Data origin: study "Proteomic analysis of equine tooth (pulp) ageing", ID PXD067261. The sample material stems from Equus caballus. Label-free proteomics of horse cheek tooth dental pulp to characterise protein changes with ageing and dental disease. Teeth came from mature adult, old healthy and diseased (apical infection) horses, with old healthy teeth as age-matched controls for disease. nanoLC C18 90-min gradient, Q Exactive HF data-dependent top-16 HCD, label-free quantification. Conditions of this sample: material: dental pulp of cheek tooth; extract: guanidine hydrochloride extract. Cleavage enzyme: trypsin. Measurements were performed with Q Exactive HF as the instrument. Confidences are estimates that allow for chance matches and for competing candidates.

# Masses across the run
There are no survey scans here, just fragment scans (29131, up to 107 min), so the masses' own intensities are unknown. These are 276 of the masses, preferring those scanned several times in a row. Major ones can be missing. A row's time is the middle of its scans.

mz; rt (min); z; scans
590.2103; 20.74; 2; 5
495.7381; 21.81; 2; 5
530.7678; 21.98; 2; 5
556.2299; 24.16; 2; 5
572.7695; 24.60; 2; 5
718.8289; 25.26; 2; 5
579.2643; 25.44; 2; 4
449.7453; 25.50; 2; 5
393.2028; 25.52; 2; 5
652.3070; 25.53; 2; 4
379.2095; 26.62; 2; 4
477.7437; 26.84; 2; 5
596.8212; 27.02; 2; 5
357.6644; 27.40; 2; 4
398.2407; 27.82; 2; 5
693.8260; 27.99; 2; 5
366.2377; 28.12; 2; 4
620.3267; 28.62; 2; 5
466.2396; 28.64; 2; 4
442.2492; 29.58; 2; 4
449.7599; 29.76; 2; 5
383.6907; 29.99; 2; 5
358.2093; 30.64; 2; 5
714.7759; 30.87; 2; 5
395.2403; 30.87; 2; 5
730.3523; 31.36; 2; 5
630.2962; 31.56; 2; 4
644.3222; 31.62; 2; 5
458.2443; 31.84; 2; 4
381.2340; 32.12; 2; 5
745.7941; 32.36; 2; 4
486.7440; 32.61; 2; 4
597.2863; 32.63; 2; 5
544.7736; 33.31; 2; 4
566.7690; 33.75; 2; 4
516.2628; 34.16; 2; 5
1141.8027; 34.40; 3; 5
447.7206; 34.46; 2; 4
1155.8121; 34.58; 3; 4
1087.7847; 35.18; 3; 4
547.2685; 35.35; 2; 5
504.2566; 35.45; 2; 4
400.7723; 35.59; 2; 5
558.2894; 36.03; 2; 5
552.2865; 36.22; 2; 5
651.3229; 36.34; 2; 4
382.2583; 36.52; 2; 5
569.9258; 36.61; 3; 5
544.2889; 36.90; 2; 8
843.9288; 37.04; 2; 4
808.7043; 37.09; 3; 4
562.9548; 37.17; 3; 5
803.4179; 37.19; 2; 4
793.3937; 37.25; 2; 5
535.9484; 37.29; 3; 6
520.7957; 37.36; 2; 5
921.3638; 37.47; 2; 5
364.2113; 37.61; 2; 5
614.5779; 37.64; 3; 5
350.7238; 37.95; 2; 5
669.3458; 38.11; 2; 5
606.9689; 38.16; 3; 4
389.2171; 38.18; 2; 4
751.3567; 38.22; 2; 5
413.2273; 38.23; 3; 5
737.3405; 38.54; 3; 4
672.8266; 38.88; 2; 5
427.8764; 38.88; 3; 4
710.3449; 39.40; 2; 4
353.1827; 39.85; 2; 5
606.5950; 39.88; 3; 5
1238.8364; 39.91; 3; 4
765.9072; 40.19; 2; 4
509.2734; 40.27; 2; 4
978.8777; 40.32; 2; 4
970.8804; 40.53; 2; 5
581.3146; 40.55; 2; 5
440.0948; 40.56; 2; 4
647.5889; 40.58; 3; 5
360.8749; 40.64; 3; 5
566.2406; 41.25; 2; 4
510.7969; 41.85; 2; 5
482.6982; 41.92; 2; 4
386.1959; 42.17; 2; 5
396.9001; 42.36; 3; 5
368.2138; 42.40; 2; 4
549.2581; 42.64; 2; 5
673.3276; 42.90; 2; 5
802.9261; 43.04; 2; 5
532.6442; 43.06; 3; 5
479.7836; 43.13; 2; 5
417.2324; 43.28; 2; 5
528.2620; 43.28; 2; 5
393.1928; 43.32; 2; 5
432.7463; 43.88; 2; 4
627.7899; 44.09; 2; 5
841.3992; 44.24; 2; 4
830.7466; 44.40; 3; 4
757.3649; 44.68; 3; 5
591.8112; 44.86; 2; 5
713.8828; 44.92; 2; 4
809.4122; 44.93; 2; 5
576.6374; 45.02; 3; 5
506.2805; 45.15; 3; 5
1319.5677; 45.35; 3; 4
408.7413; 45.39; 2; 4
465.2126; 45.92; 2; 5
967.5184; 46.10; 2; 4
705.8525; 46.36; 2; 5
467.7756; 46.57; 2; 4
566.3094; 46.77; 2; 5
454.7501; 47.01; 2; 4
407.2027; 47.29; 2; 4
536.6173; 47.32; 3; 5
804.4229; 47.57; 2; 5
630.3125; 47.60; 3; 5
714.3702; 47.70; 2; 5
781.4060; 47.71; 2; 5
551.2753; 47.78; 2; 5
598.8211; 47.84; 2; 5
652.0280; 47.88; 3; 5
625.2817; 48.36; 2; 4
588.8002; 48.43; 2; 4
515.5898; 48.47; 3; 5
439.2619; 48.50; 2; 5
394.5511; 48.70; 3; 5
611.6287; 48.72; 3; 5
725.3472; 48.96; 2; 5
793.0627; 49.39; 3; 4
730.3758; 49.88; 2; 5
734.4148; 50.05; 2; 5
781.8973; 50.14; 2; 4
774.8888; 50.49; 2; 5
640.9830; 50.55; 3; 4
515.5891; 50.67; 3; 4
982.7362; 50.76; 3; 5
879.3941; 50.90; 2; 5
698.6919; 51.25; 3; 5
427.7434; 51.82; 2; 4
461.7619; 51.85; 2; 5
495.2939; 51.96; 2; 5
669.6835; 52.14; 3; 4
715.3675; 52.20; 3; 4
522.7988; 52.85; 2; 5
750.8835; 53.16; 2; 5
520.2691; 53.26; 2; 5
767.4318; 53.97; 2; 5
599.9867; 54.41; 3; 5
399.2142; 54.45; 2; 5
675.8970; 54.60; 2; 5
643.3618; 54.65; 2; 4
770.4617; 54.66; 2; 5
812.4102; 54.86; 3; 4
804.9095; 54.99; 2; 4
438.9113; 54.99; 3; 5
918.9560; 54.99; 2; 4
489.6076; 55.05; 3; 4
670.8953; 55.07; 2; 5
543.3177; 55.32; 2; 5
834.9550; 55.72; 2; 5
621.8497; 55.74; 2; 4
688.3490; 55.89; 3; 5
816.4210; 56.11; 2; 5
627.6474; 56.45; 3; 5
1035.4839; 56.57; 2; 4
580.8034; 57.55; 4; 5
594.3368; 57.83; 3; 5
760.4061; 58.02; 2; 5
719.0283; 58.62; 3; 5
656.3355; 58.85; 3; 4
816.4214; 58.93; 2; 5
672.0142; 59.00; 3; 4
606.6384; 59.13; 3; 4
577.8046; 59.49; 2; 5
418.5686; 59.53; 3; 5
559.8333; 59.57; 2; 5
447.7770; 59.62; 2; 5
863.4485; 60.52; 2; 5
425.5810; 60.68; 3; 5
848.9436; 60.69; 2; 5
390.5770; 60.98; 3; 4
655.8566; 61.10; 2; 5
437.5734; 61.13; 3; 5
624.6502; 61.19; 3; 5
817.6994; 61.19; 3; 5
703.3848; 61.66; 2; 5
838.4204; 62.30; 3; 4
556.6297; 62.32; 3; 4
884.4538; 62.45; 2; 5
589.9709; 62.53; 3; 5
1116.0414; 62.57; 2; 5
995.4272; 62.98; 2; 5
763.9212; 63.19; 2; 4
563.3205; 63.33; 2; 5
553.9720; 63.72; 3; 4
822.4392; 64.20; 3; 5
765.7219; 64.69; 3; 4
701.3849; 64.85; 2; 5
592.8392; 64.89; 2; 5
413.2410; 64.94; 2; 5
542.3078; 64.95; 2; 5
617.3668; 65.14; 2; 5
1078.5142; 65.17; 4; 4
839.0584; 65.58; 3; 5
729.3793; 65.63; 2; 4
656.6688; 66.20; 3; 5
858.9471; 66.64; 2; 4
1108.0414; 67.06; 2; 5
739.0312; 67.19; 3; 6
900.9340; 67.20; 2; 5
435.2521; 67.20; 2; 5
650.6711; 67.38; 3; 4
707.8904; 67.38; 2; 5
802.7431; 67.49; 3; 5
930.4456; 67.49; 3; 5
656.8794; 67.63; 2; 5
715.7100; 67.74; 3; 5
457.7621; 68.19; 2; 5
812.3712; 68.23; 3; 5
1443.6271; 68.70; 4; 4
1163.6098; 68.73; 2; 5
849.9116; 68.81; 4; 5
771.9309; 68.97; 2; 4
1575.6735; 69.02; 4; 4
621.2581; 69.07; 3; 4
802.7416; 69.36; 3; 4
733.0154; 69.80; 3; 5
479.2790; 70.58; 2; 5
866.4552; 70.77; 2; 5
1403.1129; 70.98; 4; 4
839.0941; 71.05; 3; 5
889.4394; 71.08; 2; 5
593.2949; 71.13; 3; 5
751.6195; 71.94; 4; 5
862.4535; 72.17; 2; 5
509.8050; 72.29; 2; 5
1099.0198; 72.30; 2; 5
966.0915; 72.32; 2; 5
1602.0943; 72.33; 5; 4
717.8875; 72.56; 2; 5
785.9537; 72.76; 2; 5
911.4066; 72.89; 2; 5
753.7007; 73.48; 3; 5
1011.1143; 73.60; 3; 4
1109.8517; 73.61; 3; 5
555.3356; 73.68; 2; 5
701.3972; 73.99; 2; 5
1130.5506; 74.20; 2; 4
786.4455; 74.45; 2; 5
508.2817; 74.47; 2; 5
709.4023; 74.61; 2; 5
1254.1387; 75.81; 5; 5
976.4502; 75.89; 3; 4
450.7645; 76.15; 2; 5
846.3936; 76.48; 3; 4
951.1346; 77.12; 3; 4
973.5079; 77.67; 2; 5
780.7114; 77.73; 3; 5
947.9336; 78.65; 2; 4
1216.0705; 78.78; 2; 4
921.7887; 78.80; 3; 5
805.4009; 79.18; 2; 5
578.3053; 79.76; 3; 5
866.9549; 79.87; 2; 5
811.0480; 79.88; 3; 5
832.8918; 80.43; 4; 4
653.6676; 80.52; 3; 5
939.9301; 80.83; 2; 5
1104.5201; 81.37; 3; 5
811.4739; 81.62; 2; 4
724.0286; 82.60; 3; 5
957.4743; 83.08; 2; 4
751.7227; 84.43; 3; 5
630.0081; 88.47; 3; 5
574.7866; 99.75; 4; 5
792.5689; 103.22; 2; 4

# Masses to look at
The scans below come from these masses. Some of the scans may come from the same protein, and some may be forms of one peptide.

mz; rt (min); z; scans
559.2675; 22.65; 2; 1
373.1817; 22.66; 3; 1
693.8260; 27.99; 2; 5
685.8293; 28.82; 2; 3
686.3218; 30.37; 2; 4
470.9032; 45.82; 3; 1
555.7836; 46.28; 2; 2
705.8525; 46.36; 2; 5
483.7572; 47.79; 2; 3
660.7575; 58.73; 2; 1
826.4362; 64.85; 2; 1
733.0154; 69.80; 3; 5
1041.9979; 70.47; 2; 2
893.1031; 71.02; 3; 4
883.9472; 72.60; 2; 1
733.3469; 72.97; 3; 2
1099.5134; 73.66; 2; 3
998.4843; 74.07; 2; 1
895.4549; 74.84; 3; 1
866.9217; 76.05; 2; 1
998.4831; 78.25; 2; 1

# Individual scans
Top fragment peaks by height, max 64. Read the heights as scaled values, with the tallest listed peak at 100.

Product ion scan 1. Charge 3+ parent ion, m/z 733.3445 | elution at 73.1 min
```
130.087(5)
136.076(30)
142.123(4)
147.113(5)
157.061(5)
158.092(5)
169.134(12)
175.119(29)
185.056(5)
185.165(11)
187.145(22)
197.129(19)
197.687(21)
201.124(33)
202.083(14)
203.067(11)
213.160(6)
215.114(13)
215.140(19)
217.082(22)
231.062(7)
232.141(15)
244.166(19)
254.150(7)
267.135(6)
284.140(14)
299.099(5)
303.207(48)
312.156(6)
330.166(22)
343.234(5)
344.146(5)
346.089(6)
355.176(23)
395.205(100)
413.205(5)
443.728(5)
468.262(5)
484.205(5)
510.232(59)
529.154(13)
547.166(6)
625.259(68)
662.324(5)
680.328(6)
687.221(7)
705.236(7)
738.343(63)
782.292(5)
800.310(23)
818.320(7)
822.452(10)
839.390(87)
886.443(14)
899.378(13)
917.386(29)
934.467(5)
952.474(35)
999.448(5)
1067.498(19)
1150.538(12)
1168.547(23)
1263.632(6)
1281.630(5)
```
What it could be: {"GGSDN(+0.98)DASLVITDLTLDDYGR": 0.95}
Protein: Hyaluronan and proteoglycan link protein 1 (HAPLN1, Q28381)
Ion assignments: 136.076 = immonium Y, 158.092 = y1-NH3, 175.119 = y1, 185.056 = SD-H2O internal, 185.165 = LV-CO internal, 187.145 = IT-CO internal, 197.129 = IT-H2O internal, 201.124 = SL internal, 202.083 = b3, 203.067 = SD internal, 213.160 = LV internal, 215.114 = y2-NH3, 215.140 = IT internal, 217.082 = TD internal, 231.062 = DN(+0.98) internal, 232.141 = y2, 299.099 = b4-H2O, 312.156 = ITD-H2O internal, 330.166 = ITD internal, 344.146 = LDD internal, 346.089 = DN(+0.98)D internal, 395.205 = y3, 510.232 = y4, 529.154 = b6-H2O, 547.166 = b6, 625.259 = y5, 687.221 = b8-H2O, 705.236 = b8, 738.343 = y6, 800.310 = b9-H2O, 818.320 = b9, 839.390 = y7, 899.378 = b10-H2O, 917.386 = b10, 934.467 = y8-H2O, 952.474 = y8, 1067.498 = y9, 1150.538 = y10-H2O, 1168.547 = y10, 1263.632 = y11-H2O, 1281.630 = y11

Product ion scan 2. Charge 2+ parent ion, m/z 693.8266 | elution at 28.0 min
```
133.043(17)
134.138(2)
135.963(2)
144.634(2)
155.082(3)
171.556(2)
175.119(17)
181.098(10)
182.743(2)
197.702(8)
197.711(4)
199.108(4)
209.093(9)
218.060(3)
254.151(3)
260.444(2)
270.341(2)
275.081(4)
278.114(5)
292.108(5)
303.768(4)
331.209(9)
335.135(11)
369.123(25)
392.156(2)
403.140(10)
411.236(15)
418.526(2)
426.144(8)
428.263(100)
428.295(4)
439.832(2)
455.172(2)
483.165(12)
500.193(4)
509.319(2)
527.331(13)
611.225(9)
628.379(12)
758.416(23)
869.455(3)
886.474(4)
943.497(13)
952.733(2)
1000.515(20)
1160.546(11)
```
What it could be: no peptide assigned

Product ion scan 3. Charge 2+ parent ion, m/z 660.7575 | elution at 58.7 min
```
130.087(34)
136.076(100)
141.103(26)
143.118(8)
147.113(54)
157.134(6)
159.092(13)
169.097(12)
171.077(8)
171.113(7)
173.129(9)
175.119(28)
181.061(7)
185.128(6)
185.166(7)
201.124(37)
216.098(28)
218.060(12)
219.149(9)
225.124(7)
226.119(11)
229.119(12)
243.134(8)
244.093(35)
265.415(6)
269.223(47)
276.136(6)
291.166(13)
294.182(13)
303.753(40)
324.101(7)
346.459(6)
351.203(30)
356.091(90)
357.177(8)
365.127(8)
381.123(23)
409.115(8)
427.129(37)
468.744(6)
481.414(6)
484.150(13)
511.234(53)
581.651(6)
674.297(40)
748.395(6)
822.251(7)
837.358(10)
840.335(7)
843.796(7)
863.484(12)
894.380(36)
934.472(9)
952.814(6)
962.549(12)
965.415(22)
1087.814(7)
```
What it could be: {"C(+39.99)DPAGYYC(+57.02)GFK": 0.70}
Protein: Proteasome subunit alpha type-6 (PSMA6, A0A9L0SBR0), if the peptide is right
Ion assignments: 130.087 = y1-NH3, 136.076 = immonium Y, 141.103 = PA-CO internal, 147.113 = y1, 169.097 = PA internal, 218.060 = C(+57.02)G internal, 226.119 = PAG internal, 294.182 = y2, 324.101 = YC(+57.02) internal, 351.203 = y3, 356.091 = b3, 365.127 = C(+57.02)GF internal, 381.123 = YC(+57.02)G internal, 409.115 = b4-H2O, 427.129 = b4, 484.150 = b5, 511.234 = y4, 674.297 = y5, 837.358 = y6, 894.380 = y7, 965.415 = y8

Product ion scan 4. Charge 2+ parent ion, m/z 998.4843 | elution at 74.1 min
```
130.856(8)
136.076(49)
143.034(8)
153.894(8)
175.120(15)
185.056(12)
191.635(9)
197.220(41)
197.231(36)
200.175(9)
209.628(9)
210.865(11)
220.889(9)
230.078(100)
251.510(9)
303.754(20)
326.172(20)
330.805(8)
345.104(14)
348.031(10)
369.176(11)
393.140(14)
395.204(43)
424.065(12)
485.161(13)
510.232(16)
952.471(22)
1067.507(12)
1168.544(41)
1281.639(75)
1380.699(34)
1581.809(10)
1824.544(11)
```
Relative to scan 1, the neutral mass is about 202.06 Da lighter. Recurring here: that scan's y1, y3, y4, y8, y9, y10 and y11. Shifted by that mass: that scan's b6 to 345.104 (b3 here).
What it could be: {"DNDASLVITDLTLDDYGR": 0.99}
Protein: Hyaluronan and proteoglycan link protein 1 (HAPLN1, Q28381)
Ion assignments: 136.076 = immonium Y, 175.120 = y1, 230.078 = b2, 345.104 = b3, 395.204 = y3, 485.161 = b5-H2O, 510.232 = y4, 952.471 = y8, 1067.507 = y9, 1168.544 = y10, 1281.639 = y11, 1380.699 = y12

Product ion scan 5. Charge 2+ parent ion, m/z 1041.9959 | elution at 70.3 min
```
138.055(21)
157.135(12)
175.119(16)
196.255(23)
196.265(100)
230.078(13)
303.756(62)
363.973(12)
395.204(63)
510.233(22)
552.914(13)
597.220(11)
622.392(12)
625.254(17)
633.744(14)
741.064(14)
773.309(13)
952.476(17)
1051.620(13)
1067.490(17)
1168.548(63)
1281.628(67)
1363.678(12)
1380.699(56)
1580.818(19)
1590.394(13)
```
Against scan 4, this peptide measures about 87.02 Da heavier. Recurring here: scan 4's y1, y3, y4, y8, y9, y10, y11 and y12.
What it could be: {"SDNDASLVITDLTLDDYGR": 0.99}
Protein: Hyaluronan and proteoglycan link protein 1 (HAPLN1, Q28381)
Ion assignments: 175.119 = y1, 230.078 = DN internal, 395.204 = y3, 510.233 = y4, 625.254 = y5, 952.476 = y8, 1067.490 = y9, 1168.548 = y10, 1281.628 = y11, 1363.678 = y12-NH3, 1380.699 = y12, 1580.818 = y14

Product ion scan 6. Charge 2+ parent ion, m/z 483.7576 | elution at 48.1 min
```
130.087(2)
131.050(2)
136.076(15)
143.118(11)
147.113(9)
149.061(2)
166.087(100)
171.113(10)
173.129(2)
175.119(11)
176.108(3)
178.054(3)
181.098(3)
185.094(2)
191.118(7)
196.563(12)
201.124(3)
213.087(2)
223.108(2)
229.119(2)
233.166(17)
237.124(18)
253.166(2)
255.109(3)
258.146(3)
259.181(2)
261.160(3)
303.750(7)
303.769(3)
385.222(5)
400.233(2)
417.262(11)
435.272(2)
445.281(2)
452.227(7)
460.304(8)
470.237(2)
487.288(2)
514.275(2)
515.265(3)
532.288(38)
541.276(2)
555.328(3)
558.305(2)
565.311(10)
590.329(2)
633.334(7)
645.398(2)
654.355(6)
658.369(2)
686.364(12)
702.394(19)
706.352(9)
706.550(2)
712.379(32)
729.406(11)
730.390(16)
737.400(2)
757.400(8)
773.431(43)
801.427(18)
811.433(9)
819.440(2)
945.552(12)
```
What it could be: {"FLRDPTAF": 0.99}
Protein: Hyaluronan and proteoglycan link protein 1 (HAPLN1, Q28381)
Ion assignments: 166.087 = y1, 185.094 = DP-CO internal, 213.087 = DP internal, 233.166 = a2, 237.124 = y2, 261.160 = b2, 385.222 = LRD internal, 400.233 = b3-NH3, 417.262 = b3, 470.237 = RDPT internal, 514.275 = b4-H2O, 515.265 = b4-NH3, 532.288 = b4, 702.394 = a6, 706.352 = y6, 712.379 = b6-H2O, 730.390 = b6, 773.431 = a7, 801.427 = b7, 819.440 = y7

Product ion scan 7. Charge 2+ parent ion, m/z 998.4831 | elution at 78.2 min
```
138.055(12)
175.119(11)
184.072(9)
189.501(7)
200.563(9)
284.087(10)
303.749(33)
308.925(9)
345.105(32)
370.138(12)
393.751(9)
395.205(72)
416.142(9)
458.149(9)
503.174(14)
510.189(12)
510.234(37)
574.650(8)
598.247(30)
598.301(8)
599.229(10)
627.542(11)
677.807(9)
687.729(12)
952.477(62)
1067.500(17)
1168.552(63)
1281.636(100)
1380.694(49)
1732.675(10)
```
Same precursor as scan 4, but 4 min later. Recurring here: that scan's y1, y3, y4, y8, y9, y10, y11 and y12.
What it could be: {"DNDASLVITDLTLDDYGR": 0.99}
Protein: Hyaluronan and proteoglycan link protein 1 (HAPLN1, Q28381)
Ion assignments: 175.119 = y1, 345.105 = b3, 395.205 = y3, 416.142 = b4, 503.174 = b5, 510.234 = y4, 598.247 = b6-H2O, 599.229 = b6-NH3, 952.477 = y8, 1067.500 = y9, 1168.552 = y10, 1281.636 = y11, 1380.694 = y12

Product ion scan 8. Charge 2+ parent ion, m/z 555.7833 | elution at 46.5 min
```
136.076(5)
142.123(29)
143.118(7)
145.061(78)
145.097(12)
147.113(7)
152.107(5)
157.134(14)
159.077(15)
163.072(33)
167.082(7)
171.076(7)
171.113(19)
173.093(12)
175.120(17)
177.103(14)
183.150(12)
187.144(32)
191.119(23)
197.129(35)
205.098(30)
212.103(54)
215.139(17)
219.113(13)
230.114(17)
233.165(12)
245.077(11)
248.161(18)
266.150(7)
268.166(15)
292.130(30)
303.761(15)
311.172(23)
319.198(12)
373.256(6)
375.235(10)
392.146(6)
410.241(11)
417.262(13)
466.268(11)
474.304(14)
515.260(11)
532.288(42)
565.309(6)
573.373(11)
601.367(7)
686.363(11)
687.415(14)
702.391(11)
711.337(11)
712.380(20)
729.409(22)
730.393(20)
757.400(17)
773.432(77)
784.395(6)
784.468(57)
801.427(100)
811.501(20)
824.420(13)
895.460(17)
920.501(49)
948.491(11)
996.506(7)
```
Compared with scan 6, this peptide measures about 144.05 Da heavier. The peaks in common include scan 6's b3, b4, b6 and b7.
What it could be: {"FLRDPTAFGS": 0.99}
Protein: Hyaluronan and proteoglycan link protein 1 (HAPLN1, Q28381)
Ion assignments: 145.061 = y2-H2O, 163.072 = y2, 233.165 = a2, 292.130 = y3-H2O, 417.262 = b3, 515.260 = b4-NH3, 532.288 = b4, 702.391 = a6, 712.380 = b6-H2O, 730.393 = b6, 773.432 = a7, 784.395 = b7-NH3, 801.427 = b7, 920.501 = a8, 948.491 = b8

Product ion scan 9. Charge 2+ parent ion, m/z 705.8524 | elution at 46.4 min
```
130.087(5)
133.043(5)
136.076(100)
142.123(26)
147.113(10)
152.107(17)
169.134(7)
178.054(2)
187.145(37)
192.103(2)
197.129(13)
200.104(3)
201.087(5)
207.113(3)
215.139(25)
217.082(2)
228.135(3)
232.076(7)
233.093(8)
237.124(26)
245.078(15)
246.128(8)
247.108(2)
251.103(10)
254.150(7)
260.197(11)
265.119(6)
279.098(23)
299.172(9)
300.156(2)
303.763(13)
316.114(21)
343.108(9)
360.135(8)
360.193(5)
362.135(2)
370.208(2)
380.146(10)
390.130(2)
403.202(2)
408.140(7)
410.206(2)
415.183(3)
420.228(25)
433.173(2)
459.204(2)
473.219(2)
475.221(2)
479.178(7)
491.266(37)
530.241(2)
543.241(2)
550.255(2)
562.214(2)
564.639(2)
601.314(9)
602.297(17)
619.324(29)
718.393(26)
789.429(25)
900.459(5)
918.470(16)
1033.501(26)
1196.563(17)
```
What it could be: {"LTYDEAVQAC(+57.02)LK": 0.99}
Protein: Hyaluronan and proteoglycan link protein 1 (HAPLN1, Q28381)
Ion assignments: 130.087 = y1-NH3, 133.043 = immonium C(cam), 136.076 = immonium Y, 147.113 = y1, 187.145 = a2, 197.129 = b2-H2O, 200.104 = QA internal, 201.087 = EA internal, 215.139 = b2, 217.082 = DE-CO internal, 228.135 = VQ internal, 232.076 = AC(+57.02) internal, 237.124 = TY-CO internal, 245.078 = DE internal, 247.108 = TY-H2O internal, 251.103 = YD-CO internal, 260.197 = y2, 265.119 = TY internal, 279.098 = YD internal, 299.172 = AVQ internal, 300.156 = EAV internal, 316.114 = DEA internal, 360.135 = QAC(+57.02) internal, 360.193 = b3-H2O, 362.135 = TYD-H2O internal, 370.208 = AVQA internal, 380.146 = TYD internal, 390.130 = YDE-H2O internal, 403.202 = y3-NH3, 408.140 = YDE internal, 415.183 = DEAV internal, 420.228 = y3, 459.204 = VQAC(+57.02) internal, 473.219 = QAC(+57.02)L internal, 475.221 = b4-H2O, 479.178 = YDEA internal, 491.266 = y4, 602.297 = y5-NH3, 619.324 = y5, 718.393 = y6, 789.429 = y7, 900.459 = y8-H2O, 918.470 = y8, 1033.501 = y9, 1196.563 = y10

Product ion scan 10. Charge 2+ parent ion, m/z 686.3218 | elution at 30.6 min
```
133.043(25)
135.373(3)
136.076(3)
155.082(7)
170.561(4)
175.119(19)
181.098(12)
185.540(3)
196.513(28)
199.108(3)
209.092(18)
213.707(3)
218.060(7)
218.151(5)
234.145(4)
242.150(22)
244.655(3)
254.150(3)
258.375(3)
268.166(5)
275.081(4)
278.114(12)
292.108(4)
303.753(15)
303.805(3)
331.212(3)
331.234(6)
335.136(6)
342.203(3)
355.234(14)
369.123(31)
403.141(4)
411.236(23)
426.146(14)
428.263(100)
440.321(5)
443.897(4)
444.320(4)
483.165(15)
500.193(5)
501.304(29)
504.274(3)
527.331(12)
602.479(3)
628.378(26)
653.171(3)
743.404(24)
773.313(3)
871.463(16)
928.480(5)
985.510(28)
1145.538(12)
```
What it could be: {"EPC(+57.02)GGQN(+0.98)TVPGVR": 0.99}
Protein: Hyaluronan and proteoglycan link protein 1 (HAPLN1, Q28381)
Ion assignments: 133.043 = immonium C(cam), 155.082 = PG internal, 175.119 = y1, 199.108 = a2, 209.092 = b2-H2O, 218.060 = C(+57.02)G internal, 254.150 = VPG internal, 275.081 = C(+57.02)GG internal, 331.212 = y3, 369.123 = b3-H2O, 403.141 = C(+57.02)GGQ internal, 411.236 = y4-NH3, 426.146 = b4-H2O, 428.263 = y4, 483.165 = b5-H2O, 500.193 = PC(+57.02)GGQ internal, 527.331 = y5, 628.378 = y6, 743.404 = y7, 871.463 = y8, 928.480 = y9, 985.510 = y10, 1145.538 = y11

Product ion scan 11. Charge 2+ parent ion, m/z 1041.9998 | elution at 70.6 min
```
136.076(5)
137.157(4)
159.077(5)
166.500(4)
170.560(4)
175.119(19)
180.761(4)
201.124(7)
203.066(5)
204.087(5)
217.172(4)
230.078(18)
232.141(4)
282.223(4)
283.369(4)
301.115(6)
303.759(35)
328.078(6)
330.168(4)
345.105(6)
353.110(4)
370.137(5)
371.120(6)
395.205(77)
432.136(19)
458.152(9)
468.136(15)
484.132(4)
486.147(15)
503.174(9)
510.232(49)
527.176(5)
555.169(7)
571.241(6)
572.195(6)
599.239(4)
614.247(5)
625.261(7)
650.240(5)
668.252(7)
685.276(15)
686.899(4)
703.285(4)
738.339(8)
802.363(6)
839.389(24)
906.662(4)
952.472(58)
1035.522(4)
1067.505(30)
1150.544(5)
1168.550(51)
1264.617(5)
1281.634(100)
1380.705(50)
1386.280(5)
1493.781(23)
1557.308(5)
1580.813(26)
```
The same precursor as scan 5 and at about the same time. Recurring here: scan 5's y4, y5, y8, y9, y10, y11, y12 and y14.
What it could be: {"SDNDASLVITDLTLDDYGR": 0.99}
Protein: Hyaluronan and proteoglycan link protein 1 (HAPLN1, Q28381)
Ion assignments: 136.076 = immonium Y, 159.077 = AS internal, 175.119 = y1, 201.124 = SL internal, 203.066 = b2, 230.078 = DN internal, 232.141 = y2, 301.115 = NDA internal, 330.168 = ITD internal, 345.105 = DND internal, 395.205 = y3, 432.136 = b4, 486.147 = b5-NH3, 503.174 = b5, 510.232 = y4, 572.195 = b6-H2O, 625.261 = y5, 685.276 = b7-H2O, 703.285 = b7, 738.339 = y6, 802.363 = b8, 839.389 = y7, 952.472 = y8, 1067.505 = y9, 1150.544 = y10-H2O, 1168.550 = y10, 1264.617 = y11-NH3, 1281.634 = y11, 1380.705 = y12, 1493.781 = y13, 1580.813 = y14

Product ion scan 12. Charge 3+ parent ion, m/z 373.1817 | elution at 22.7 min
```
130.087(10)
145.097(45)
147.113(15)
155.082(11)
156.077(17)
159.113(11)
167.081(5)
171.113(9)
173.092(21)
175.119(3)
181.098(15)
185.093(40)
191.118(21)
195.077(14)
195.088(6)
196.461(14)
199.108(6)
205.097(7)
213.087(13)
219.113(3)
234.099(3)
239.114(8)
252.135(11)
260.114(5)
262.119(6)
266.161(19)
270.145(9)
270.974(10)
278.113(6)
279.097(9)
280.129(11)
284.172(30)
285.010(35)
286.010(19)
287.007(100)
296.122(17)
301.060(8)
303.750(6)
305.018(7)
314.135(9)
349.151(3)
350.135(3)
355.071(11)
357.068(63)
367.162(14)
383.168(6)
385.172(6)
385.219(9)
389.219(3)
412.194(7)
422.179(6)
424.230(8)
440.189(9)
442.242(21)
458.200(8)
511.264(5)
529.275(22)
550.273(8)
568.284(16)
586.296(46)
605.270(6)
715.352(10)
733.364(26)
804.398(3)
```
What it could be: {"DPTAFGSGTHK": 0.99}
Protein: Hyaluronan and proteoglycan link protein 1 (HAPLN1, Q28381)
Ion assignments: 130.087 = y1-NH3, 147.113 = y1, 185.093 = a2, 195.077 = b2-H2O, 213.087 = b2, 252.135 = PTA-H2O internal, 266.161 = y2-H2O, 270.145 = PTA internal, 284.172 = y2, 296.122 = b3-H2O, 314.135 = b3, 349.151 = FGSG internal, 367.162 = b4-H2O, 383.168 = SGTH internal, 385.172 = b4, 385.219 = y3, 424.230 = y4-H2O, 442.242 = y4, 511.264 = y5-H2O, 529.275 = y5, 568.284 = y6-H2O, 586.296 = y6, 715.352 = y7-H2O, 733.364 = y7, 804.398 = y8

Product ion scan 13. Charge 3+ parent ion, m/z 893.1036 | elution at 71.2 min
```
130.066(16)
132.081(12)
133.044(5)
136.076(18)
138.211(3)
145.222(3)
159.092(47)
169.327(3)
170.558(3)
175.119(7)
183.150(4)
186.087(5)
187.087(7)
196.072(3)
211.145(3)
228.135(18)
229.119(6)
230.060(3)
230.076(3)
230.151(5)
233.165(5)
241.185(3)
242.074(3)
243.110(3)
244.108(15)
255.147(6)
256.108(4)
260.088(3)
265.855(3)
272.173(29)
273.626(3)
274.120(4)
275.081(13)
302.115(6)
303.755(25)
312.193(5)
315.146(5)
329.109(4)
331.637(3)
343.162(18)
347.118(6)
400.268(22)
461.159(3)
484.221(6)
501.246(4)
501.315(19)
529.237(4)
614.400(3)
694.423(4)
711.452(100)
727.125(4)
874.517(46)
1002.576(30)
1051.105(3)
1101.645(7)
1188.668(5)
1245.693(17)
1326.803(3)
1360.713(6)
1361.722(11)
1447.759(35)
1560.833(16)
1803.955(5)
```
What it could be: {"GGLDWC(+57.02)NAGWLSDGSVQYPITKPR": 0.99}
Protein: Hyaluronan and proteoglycan link protein 1 (HAPLN1, Q28381)
Ion assignments: 133.044 = immonium C(cam), 136.076 = immonium Y, 159.092 = immonium W, 175.119 = y1, 183.150 = PI-CO internal, 186.087 = NA internal, 211.145 = PI internal, 228.135 = b3, 229.119 = LD internal, 230.151 = TK internal, 243.110 = NAG internal, 244.108 = GW internal, 255.147 = y2-NH3, 260.088 = SDG internal, 272.173 = y2, 274.120 = DW-CO internal, 275.081 = C(+57.02)N internal, 302.115 = DW internal, 312.193 = PIT internal, 315.146 = AGW internal, 343.162 = b4, 347.118 = WC(+57.02) internal, 400.268 = y3, 461.159 = WC(+57.02)N internal, 501.246 = a5, 501.315 = y4, 529.237 = b5, 614.400 = y5, 694.423 = y6-NH3, 711.452 = y6, 874.517 = y7, 1002.576 = y8, 1101.645 = y9, 1188.668 = y10, 1245.693 = y11, 1447.759 = y13, 1560.833 = y14, 1803.955 = y16

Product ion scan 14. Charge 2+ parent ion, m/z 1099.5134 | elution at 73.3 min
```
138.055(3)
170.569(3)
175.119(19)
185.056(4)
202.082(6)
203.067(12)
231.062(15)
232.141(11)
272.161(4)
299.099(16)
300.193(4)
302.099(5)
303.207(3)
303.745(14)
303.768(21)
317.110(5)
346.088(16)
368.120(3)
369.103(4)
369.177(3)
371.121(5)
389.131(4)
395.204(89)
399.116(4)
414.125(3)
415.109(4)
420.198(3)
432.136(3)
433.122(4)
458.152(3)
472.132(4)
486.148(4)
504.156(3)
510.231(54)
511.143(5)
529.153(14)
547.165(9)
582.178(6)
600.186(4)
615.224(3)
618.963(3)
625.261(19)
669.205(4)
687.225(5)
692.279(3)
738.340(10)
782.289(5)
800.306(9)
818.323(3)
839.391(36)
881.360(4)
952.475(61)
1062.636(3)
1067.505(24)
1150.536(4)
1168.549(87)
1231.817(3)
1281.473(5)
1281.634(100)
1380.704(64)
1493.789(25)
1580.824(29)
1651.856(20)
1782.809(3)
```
Same neutral mass as scan 1, in a different charge state and at about the same time. Shared peaks include that scan's y4, y5, y6, y7, y8, y9, y10 and y11.
What it could be: {"GGSDN(+0.98)DASLVITDLTLDDYGR": 0.99}
Protein: Hyaluronan and proteoglycan link protein 1 (HAPLN1, Q28381)
Ion assignments: 175.119 = y1, 185.056 = SD-H2O internal, 202.082 = b3, 203.067 = SD internal, 231.062 = DN(+0.98) internal, 232.141 = y2, 272.161 = ASL internal, 299.099 = b4-H2O, 300.193 = SLV internal, 302.099 = N(+0.98)DA internal, 317.110 = b4, 346.088 = DN(+0.98)D internal, 389.131 = N(+0.98)DAS internal, 395.204 = y3, 414.125 = b5-H2O, 415.109 = b5-NH3, 432.136 = b5, 433.122 = SDN(+0.98)D internal, 510.231 = y4, 529.153 = b6-H2O, 547.165 = b6, 600.186 = b7-H2O, 625.261 = y5, 687.225 = b8-H2O, 738.340 = y6, 800.306 = b9-H2O, 818.323 = b9, 839.391 = y7, 952.475 = y8, 1067.505 = y9, 1150.536 = y10-H2O, 1168.549 = y10, 1281.634 = y11, 1380.704 = y12, 1493.789 = y13, 1580.824 = y14, 1651.856 = y15

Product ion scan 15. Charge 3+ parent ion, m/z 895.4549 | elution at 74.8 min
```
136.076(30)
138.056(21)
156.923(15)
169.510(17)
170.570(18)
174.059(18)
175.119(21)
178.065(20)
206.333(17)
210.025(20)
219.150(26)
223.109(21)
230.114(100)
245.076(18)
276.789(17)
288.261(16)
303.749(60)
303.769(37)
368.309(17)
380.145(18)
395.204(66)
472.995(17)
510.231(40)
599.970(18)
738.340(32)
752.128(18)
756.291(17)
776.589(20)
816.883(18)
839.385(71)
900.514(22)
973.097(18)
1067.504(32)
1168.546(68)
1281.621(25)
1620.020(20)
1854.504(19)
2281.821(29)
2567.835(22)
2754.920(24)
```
Against scan 11, this peptide measures about 601.36 Da heavier. Recurring here: scan 11's y1, y3, y4, y6, y7, y9, y10 and y11.
What it could be: {"VFLKGGSDNDASLVITDLTLDDYGR": 0.90}
Protein: Hyaluronan and proteoglycan link protein 1 (HAPLN1, Q28381)
Ion assignments: 136.076 = immonium Y, 175.119 = y1, 219.150 = a2, 395.204 = y3, 510.231 = y4, 738.340 = y6, 839.385 = y7, 1067.504 = y9, 1168.546 = y10, 1281.621 = y11

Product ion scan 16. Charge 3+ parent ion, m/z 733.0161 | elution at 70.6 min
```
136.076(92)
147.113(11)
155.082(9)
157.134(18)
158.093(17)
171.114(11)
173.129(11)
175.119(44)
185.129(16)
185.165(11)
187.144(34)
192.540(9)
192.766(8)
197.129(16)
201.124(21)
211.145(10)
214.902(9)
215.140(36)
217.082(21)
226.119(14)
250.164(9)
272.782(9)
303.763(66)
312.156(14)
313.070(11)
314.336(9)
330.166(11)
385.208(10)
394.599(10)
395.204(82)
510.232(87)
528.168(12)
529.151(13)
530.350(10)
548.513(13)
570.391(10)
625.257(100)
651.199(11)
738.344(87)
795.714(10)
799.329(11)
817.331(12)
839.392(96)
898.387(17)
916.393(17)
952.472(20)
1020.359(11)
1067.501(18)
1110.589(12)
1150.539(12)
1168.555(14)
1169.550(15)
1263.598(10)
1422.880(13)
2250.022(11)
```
Against scan 1, this peptide measures about 0.99 Da lighter. Shared peaks include scan 1's y3, y4, y5, y6, y7, y8, y9 and y10. Shifted by that mass: scan 1's b9 to 817.331, b10 to 916.393.
What it could be: {"GGSDNDASLVITDLTLDDYGR": 0.99}
Protein: Hyaluronan and proteoglycan link protein 1 (HAPLN1, Q28381)
Ion assignments: 136.076 = immonium Y, 158.093 = y1-NH3, 173.129 = SL-CO internal, 175.119 = y1, 187.144 = IT-CO internal, 197.129 = IT-H2O internal, 201.124 = SL internal, 215.140 = IT internal, 217.082 = TD internal, 312.156 = ITD-H2O internal, 330.166 = ITD internal, 395.204 = y3, 510.232 = y4, 528.168 = b6-H2O, 529.151 = b6-NH3, 625.257 = y5, 738.344 = y6, 799.329 = b9-H2O, 817.331 = b9, 839.392 = y7, 898.387 = b10-H2O, 916.393 = b10, 952.472 = y8, 1067.501 = y9, 1150.539 = y10-H2O, 1168.555 = y10, 1169.550 = y10 isotope

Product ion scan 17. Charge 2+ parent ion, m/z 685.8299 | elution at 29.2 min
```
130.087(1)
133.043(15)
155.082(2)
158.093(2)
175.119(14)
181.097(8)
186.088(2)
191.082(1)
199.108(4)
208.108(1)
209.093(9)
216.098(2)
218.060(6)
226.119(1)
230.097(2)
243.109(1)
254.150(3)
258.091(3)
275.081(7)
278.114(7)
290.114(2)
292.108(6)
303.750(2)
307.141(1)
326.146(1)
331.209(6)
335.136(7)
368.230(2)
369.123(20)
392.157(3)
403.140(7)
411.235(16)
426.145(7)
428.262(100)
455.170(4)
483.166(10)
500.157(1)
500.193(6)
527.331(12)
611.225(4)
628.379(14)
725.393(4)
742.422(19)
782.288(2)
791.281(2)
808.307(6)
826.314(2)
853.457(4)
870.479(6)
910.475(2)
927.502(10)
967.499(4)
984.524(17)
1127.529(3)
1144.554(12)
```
Relative to scan 10, this peptide measures about 0.98 Da lighter. Shared peaks include that scan's y1, y3, y4, y5 and y6. Moved by the same mass: scan 10's y7 to 742.422, y8 to 870.479, y9 to 927.502, y10 to 984.524, y11 to 1144.554.
What it could be: {"EPC(+57.02)GGQNTVPGVR": 0.99}
Protein: Hyaluronan and proteoglycan link protein 1 (HAPLN1, Q28381)
Ion assignments: 133.043 = immonium C(cam), 155.082 = PG internal, 158.093 = y1-NH3, 175.119 = y1, 186.088 = GQ internal, 199.108 = a2, 209.093 = b2-H2O, 216.098 = NT internal, 218.060 = C(+57.02)G internal, 230.097 = PC(+57.02)-CO internal, 243.109 = QN internal, 254.150 = VPG internal, 258.091 = PC(+57.02) internal, 275.081 = C(+57.02)GG internal, 331.209 = y3, 369.123 = b3-H2O, 403.140 = C(+57.02)GGQ internal, 411.235 = y4-NH3, 426.145 = b4-H2O, 428.262 = y4, 483.166 = b5-H2O, 500.193 = PC(+57.02)GGQ internal, 527.331 = y5, 611.225 = b6-H2O, 628.379 = y6, 725.393 = y7-NH3, 742.422 = y7, 826.314 = b8-H2O, 853.457 = y8-NH3, 870.479 = y8, 910.475 = y9-NH3, 927.502 = y9, 967.499 = y10-NH3, 984.524 = y10, 1127.529 = y11-NH3, 1144.554 = y11

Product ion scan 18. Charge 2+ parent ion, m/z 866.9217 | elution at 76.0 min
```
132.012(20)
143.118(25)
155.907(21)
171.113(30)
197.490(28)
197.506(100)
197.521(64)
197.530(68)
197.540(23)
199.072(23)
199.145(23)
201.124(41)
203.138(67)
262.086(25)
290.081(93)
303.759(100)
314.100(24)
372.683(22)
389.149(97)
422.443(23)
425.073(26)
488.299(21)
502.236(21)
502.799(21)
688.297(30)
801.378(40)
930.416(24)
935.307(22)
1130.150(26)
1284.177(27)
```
What it could be: {"C(+57.02)EVIEGLEDDTAVVAL": 0.90}
Protein: Hyaluronan and proteoglycan link protein 1 (HAPLN1, Q28381)
Ion assignments: 203.138 = y2, 262.086 = a2, 290.081 = b2, 389.149 = b3, 502.236 = b4, 688.297 = b6, 801.378 = b7, 930.416 = b8

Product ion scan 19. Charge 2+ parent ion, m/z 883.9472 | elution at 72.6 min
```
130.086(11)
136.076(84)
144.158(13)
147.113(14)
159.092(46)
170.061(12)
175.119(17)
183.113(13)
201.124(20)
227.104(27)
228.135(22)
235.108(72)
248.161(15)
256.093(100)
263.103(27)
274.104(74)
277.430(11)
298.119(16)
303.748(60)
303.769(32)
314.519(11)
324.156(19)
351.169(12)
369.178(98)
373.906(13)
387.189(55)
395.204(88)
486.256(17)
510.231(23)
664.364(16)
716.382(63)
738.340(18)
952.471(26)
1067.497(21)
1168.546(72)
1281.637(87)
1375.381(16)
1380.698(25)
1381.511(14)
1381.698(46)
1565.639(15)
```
Relative to scan 7, the neutral mass is about 229.07 Da lighter. Recurring here: scan 7's y1, y3, y4, y8, y9, y10, y11 and y12. Moved by the same mass: scan 7's b5 to 274.104 (b3 here).
What it could be: {"DASLVITDLTLDDYGR": 0.99}
Protein: Hyaluronan and proteoglycan link protein 1 (HAPLN1, Q28381)
Ion assignments: 136.076 = immonium Y, 175.119 = y1, 183.113 = SL-H2O internal, 201.124 = SL internal, 256.093 = b3-H2O, 274.104 = b3, 369.178 = b4-H2O, 387.189 = b4, 395.204 = y3, 486.256 = b5, 510.231 = y4, 738.340 = y6, 952.471 = y8, 1067.497 = y9, 1168.546 = y10, 1281.637 = y11, 1380.698 = y12

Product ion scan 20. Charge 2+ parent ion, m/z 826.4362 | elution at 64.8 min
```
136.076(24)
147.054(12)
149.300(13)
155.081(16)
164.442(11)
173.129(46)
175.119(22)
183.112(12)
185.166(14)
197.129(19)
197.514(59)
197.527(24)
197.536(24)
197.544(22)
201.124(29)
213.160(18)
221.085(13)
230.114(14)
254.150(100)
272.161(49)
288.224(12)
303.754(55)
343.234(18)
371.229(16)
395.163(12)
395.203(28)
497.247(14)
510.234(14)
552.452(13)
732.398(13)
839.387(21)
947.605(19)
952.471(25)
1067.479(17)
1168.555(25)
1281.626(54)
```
Relative to scan 19, the neutral mass is about 115.02 Da lighter. The peaks in common include that scan's y1, y3, y4, y8, y10 and y11. Shifted by that mass: that scan's b4 to 272.161 (b3 here), b5 to 371.229 (b4 here).
What it could be: {"ASLVITDLTLDDYGR": 0.99}
Protein: Hyaluronan and proteoglycan link protein 1 (HAPLN1, Q28381)
Ion assignments: 136.076 = immonium Y, 173.129 = SL-CO internal, 175.119 = y1, 183.112 = SL-H2O internal, 185.166 = LV-CO internal, 201.124 = SL internal, 213.160 = LV internal, 254.150 = b3-H2O, 272.161 = b3, 343.234 = a4, 371.229 = b4, 395.203 = y3, 510.234 = y4, 839.387 = y7, 952.471 = y8, 1168.555 = y10, 1281.626 = y11

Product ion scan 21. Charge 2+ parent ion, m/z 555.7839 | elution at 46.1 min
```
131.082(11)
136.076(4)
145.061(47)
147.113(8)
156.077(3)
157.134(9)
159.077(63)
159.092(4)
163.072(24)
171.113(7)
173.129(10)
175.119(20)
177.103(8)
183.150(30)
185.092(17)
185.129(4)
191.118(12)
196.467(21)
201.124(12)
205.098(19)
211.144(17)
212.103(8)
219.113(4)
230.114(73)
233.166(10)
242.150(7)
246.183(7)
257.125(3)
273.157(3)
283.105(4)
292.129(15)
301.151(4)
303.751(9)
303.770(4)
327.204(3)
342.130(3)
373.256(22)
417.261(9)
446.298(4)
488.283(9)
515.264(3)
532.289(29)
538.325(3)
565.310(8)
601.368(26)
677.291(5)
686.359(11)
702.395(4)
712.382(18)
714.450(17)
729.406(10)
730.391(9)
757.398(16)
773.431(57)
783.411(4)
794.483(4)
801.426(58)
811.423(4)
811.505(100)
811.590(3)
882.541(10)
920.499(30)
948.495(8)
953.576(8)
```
Same precursor as scan 8 and at about the same time. Recurring here: scan 8's b3, b4, b6, b7, b8 and y2.
What it could be: {"FLRDPTAFGS": 0.99}
Protein: Hyaluronan and proteoglycan link protein 1 (HAPLN1, Q28381)
Ion assignments: 145.061 = y2-H2O, 163.072 = y2, 233.166 = a2, 292.129 = y3-H2O, 417.261 = b3, 515.264 = b4-NH3, 532.289 = b4, 702.395 = a6, 712.382 = b6-H2O, 730.391 = b6, 773.431 = a7, 783.411 = b7-H2O, 801.426 = b7, 920.499 = a8, 948.495 = b8

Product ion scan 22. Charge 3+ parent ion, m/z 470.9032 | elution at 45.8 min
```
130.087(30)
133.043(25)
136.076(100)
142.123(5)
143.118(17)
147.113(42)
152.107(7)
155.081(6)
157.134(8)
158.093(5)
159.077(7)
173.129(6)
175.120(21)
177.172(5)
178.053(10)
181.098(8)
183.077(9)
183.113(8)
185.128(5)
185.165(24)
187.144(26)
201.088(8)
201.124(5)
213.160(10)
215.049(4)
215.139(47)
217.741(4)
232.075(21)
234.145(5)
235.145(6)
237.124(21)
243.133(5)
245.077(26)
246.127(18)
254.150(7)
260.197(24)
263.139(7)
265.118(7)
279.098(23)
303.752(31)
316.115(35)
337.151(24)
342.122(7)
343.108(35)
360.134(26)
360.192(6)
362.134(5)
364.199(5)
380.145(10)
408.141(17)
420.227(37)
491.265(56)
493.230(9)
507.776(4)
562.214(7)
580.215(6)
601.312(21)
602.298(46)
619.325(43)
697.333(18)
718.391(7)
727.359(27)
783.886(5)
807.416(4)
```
Same neutral mass as scan 9, at another charge. The peaks in common include that scan's b2, y1, y2, y3, y4, y5 and y6.
What it could be: {"LTYDEAVQAC(+57.02)LK": 0.99}
Protein: Hyaluronan and proteoglycan link protein 1 (HAPLN1, Q28381)
Ion assignments: 130.087 = y1-NH3, 133.043 = immonium C(cam), 136.076 = immonium Y, 147.113 = y1, 183.077 = EA-H2O internal, 187.144 = a2, 201.088 = EA internal, 215.139 = b2, 232.075 = AC(+57.02) internal, 237.124 = TY-CO internal, 245.077 = DE internal, 260.197 = y2, 265.118 = TY internal, 279.098 = YD internal, 316.115 = DEA internal, 360.134 = QAC(+57.02) internal, 360.192 = b3-H2O, 362.134 = TYD-H2O internal, 380.145 = TYD internal, 408.141 = YDE internal, 420.227 = y3, 491.265 = y4, 493.230 = b4, 602.298 = y5-NH3, 619.325 = y5, 718.391 = y6

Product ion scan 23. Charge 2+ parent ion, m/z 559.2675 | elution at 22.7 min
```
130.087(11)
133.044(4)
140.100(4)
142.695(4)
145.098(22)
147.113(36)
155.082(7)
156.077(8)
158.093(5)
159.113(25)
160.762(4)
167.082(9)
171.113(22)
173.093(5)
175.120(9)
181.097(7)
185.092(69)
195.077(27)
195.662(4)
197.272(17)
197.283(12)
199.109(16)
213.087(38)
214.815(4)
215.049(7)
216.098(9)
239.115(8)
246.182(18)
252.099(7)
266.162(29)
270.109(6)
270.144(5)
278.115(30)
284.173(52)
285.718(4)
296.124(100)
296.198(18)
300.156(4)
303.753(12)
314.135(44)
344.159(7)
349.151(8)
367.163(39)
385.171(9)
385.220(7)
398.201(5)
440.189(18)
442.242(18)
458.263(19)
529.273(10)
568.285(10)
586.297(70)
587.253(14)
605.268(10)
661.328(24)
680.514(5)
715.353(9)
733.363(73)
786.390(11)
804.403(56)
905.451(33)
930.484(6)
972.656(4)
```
Same neutral mass as scan 12, in a different charge state and at about the same time. The peaks in common include scan 12's y1, y2, y3, y4, y5, y6, y7 and y8.
What it could be: {"DPTAFGSGTHK": 0.99}
Protein: Hyaluronan and proteoglycan link protein 1 (HAPLN1, Q28381)
Ion assignments: 130.087 = y1-NH3, 145.098 = TA-CO internal, 147.113 = y1, 155.082 = TA-H2O internal, 171.113 = PT-CO internal, 173.093 = TA internal, 181.097 = PT-H2O internal, 185.092 = a2, 195.077 = b2-H2O, 199.109 = PT internal, 213.087 = b2, 239.115 = TH internal, 266.162 = y2-H2O, 270.144 = PTA internal, 284.173 = y2, 296.124 = b3-H2O, 314.135 = b3, 349.151 = FGSG internal, 367.163 = b4-H2O, 385.171 = b4, 385.220 = y3, 442.242 = y4, 529.273 = y5, 568.285 = y6-H2O, 586.297 = y6, 715.353 = y7-H2O, 733.363 = y7, 786.390 = y8-H2O, 804.403 = y8, 905.451 = y9

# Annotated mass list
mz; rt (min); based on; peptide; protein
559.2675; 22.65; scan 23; DPTAFGSGTHK; HAPLN1
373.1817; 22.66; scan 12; DPTAFGSGTHK; HAPLN1
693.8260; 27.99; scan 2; unlabelled; -
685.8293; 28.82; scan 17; EPC(+57.02)GGQNTVPGVR; HAPLN1
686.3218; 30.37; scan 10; EPC(+57.02)GGQN(+0.98)TVPGVR; HAPLN1
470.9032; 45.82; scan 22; LTYDEAVQAC(+57.02)LK; HAPLN1
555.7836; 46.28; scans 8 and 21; FLRDPTAFGS; HAPLN1
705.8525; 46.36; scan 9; LTYDEAVQAC(+57.02)LK; HAPLN1
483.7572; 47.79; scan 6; FLRDPTAF; HAPLN1
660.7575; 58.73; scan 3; C(+39.99)DPAGYYC(+57.02)GFK (uncertain); PSMA6, if the peptide is right
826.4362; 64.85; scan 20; ASLVITDLTLDDYGR; HAPLN1
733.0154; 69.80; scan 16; GGSDNDASLVITDLTLDDYGR; HAPLN1
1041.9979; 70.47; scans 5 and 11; SDNDASLVITDLTLDDYGR; HAPLN1
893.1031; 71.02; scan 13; GGLDWC(+57.02)NAGWLSDGSVQYPITKPR; HAPLN1
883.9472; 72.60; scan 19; DASLVITDLTLDDYGR; HAPLN1
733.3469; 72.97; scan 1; GGSDN(+0.98)DASLVITDLTLDDYGR; HAPLN1
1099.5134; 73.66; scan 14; GGSDN(+0.98)DASLVITDLTLDDYGR; HAPLN1
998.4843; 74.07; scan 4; DNDASLVITDLTLDDYGR; HAPLN1
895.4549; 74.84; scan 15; VFLKGGSDNDASLVITDLTLDDYGR; HAPLN1
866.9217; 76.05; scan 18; C(+57.02)EVIEGLEDDTAVVAL; HAPLN1
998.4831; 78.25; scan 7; DNDASLVITDLTLDDYGR; HAPLN1

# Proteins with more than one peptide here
- Scans 1, 4, 5, 6, 7, 8, 9, 10, 11, 12, 13, 14, 15, 16, 17, 18, 19, 20, 21, 22 and 23: 13 peptides of Hyaluronan and proteoglycan link protein 1 (HAPLN1, Q28381). These scans cover residues 63-76, 112-136, 139-154, 200-236 and 270-281 of its 354 residues.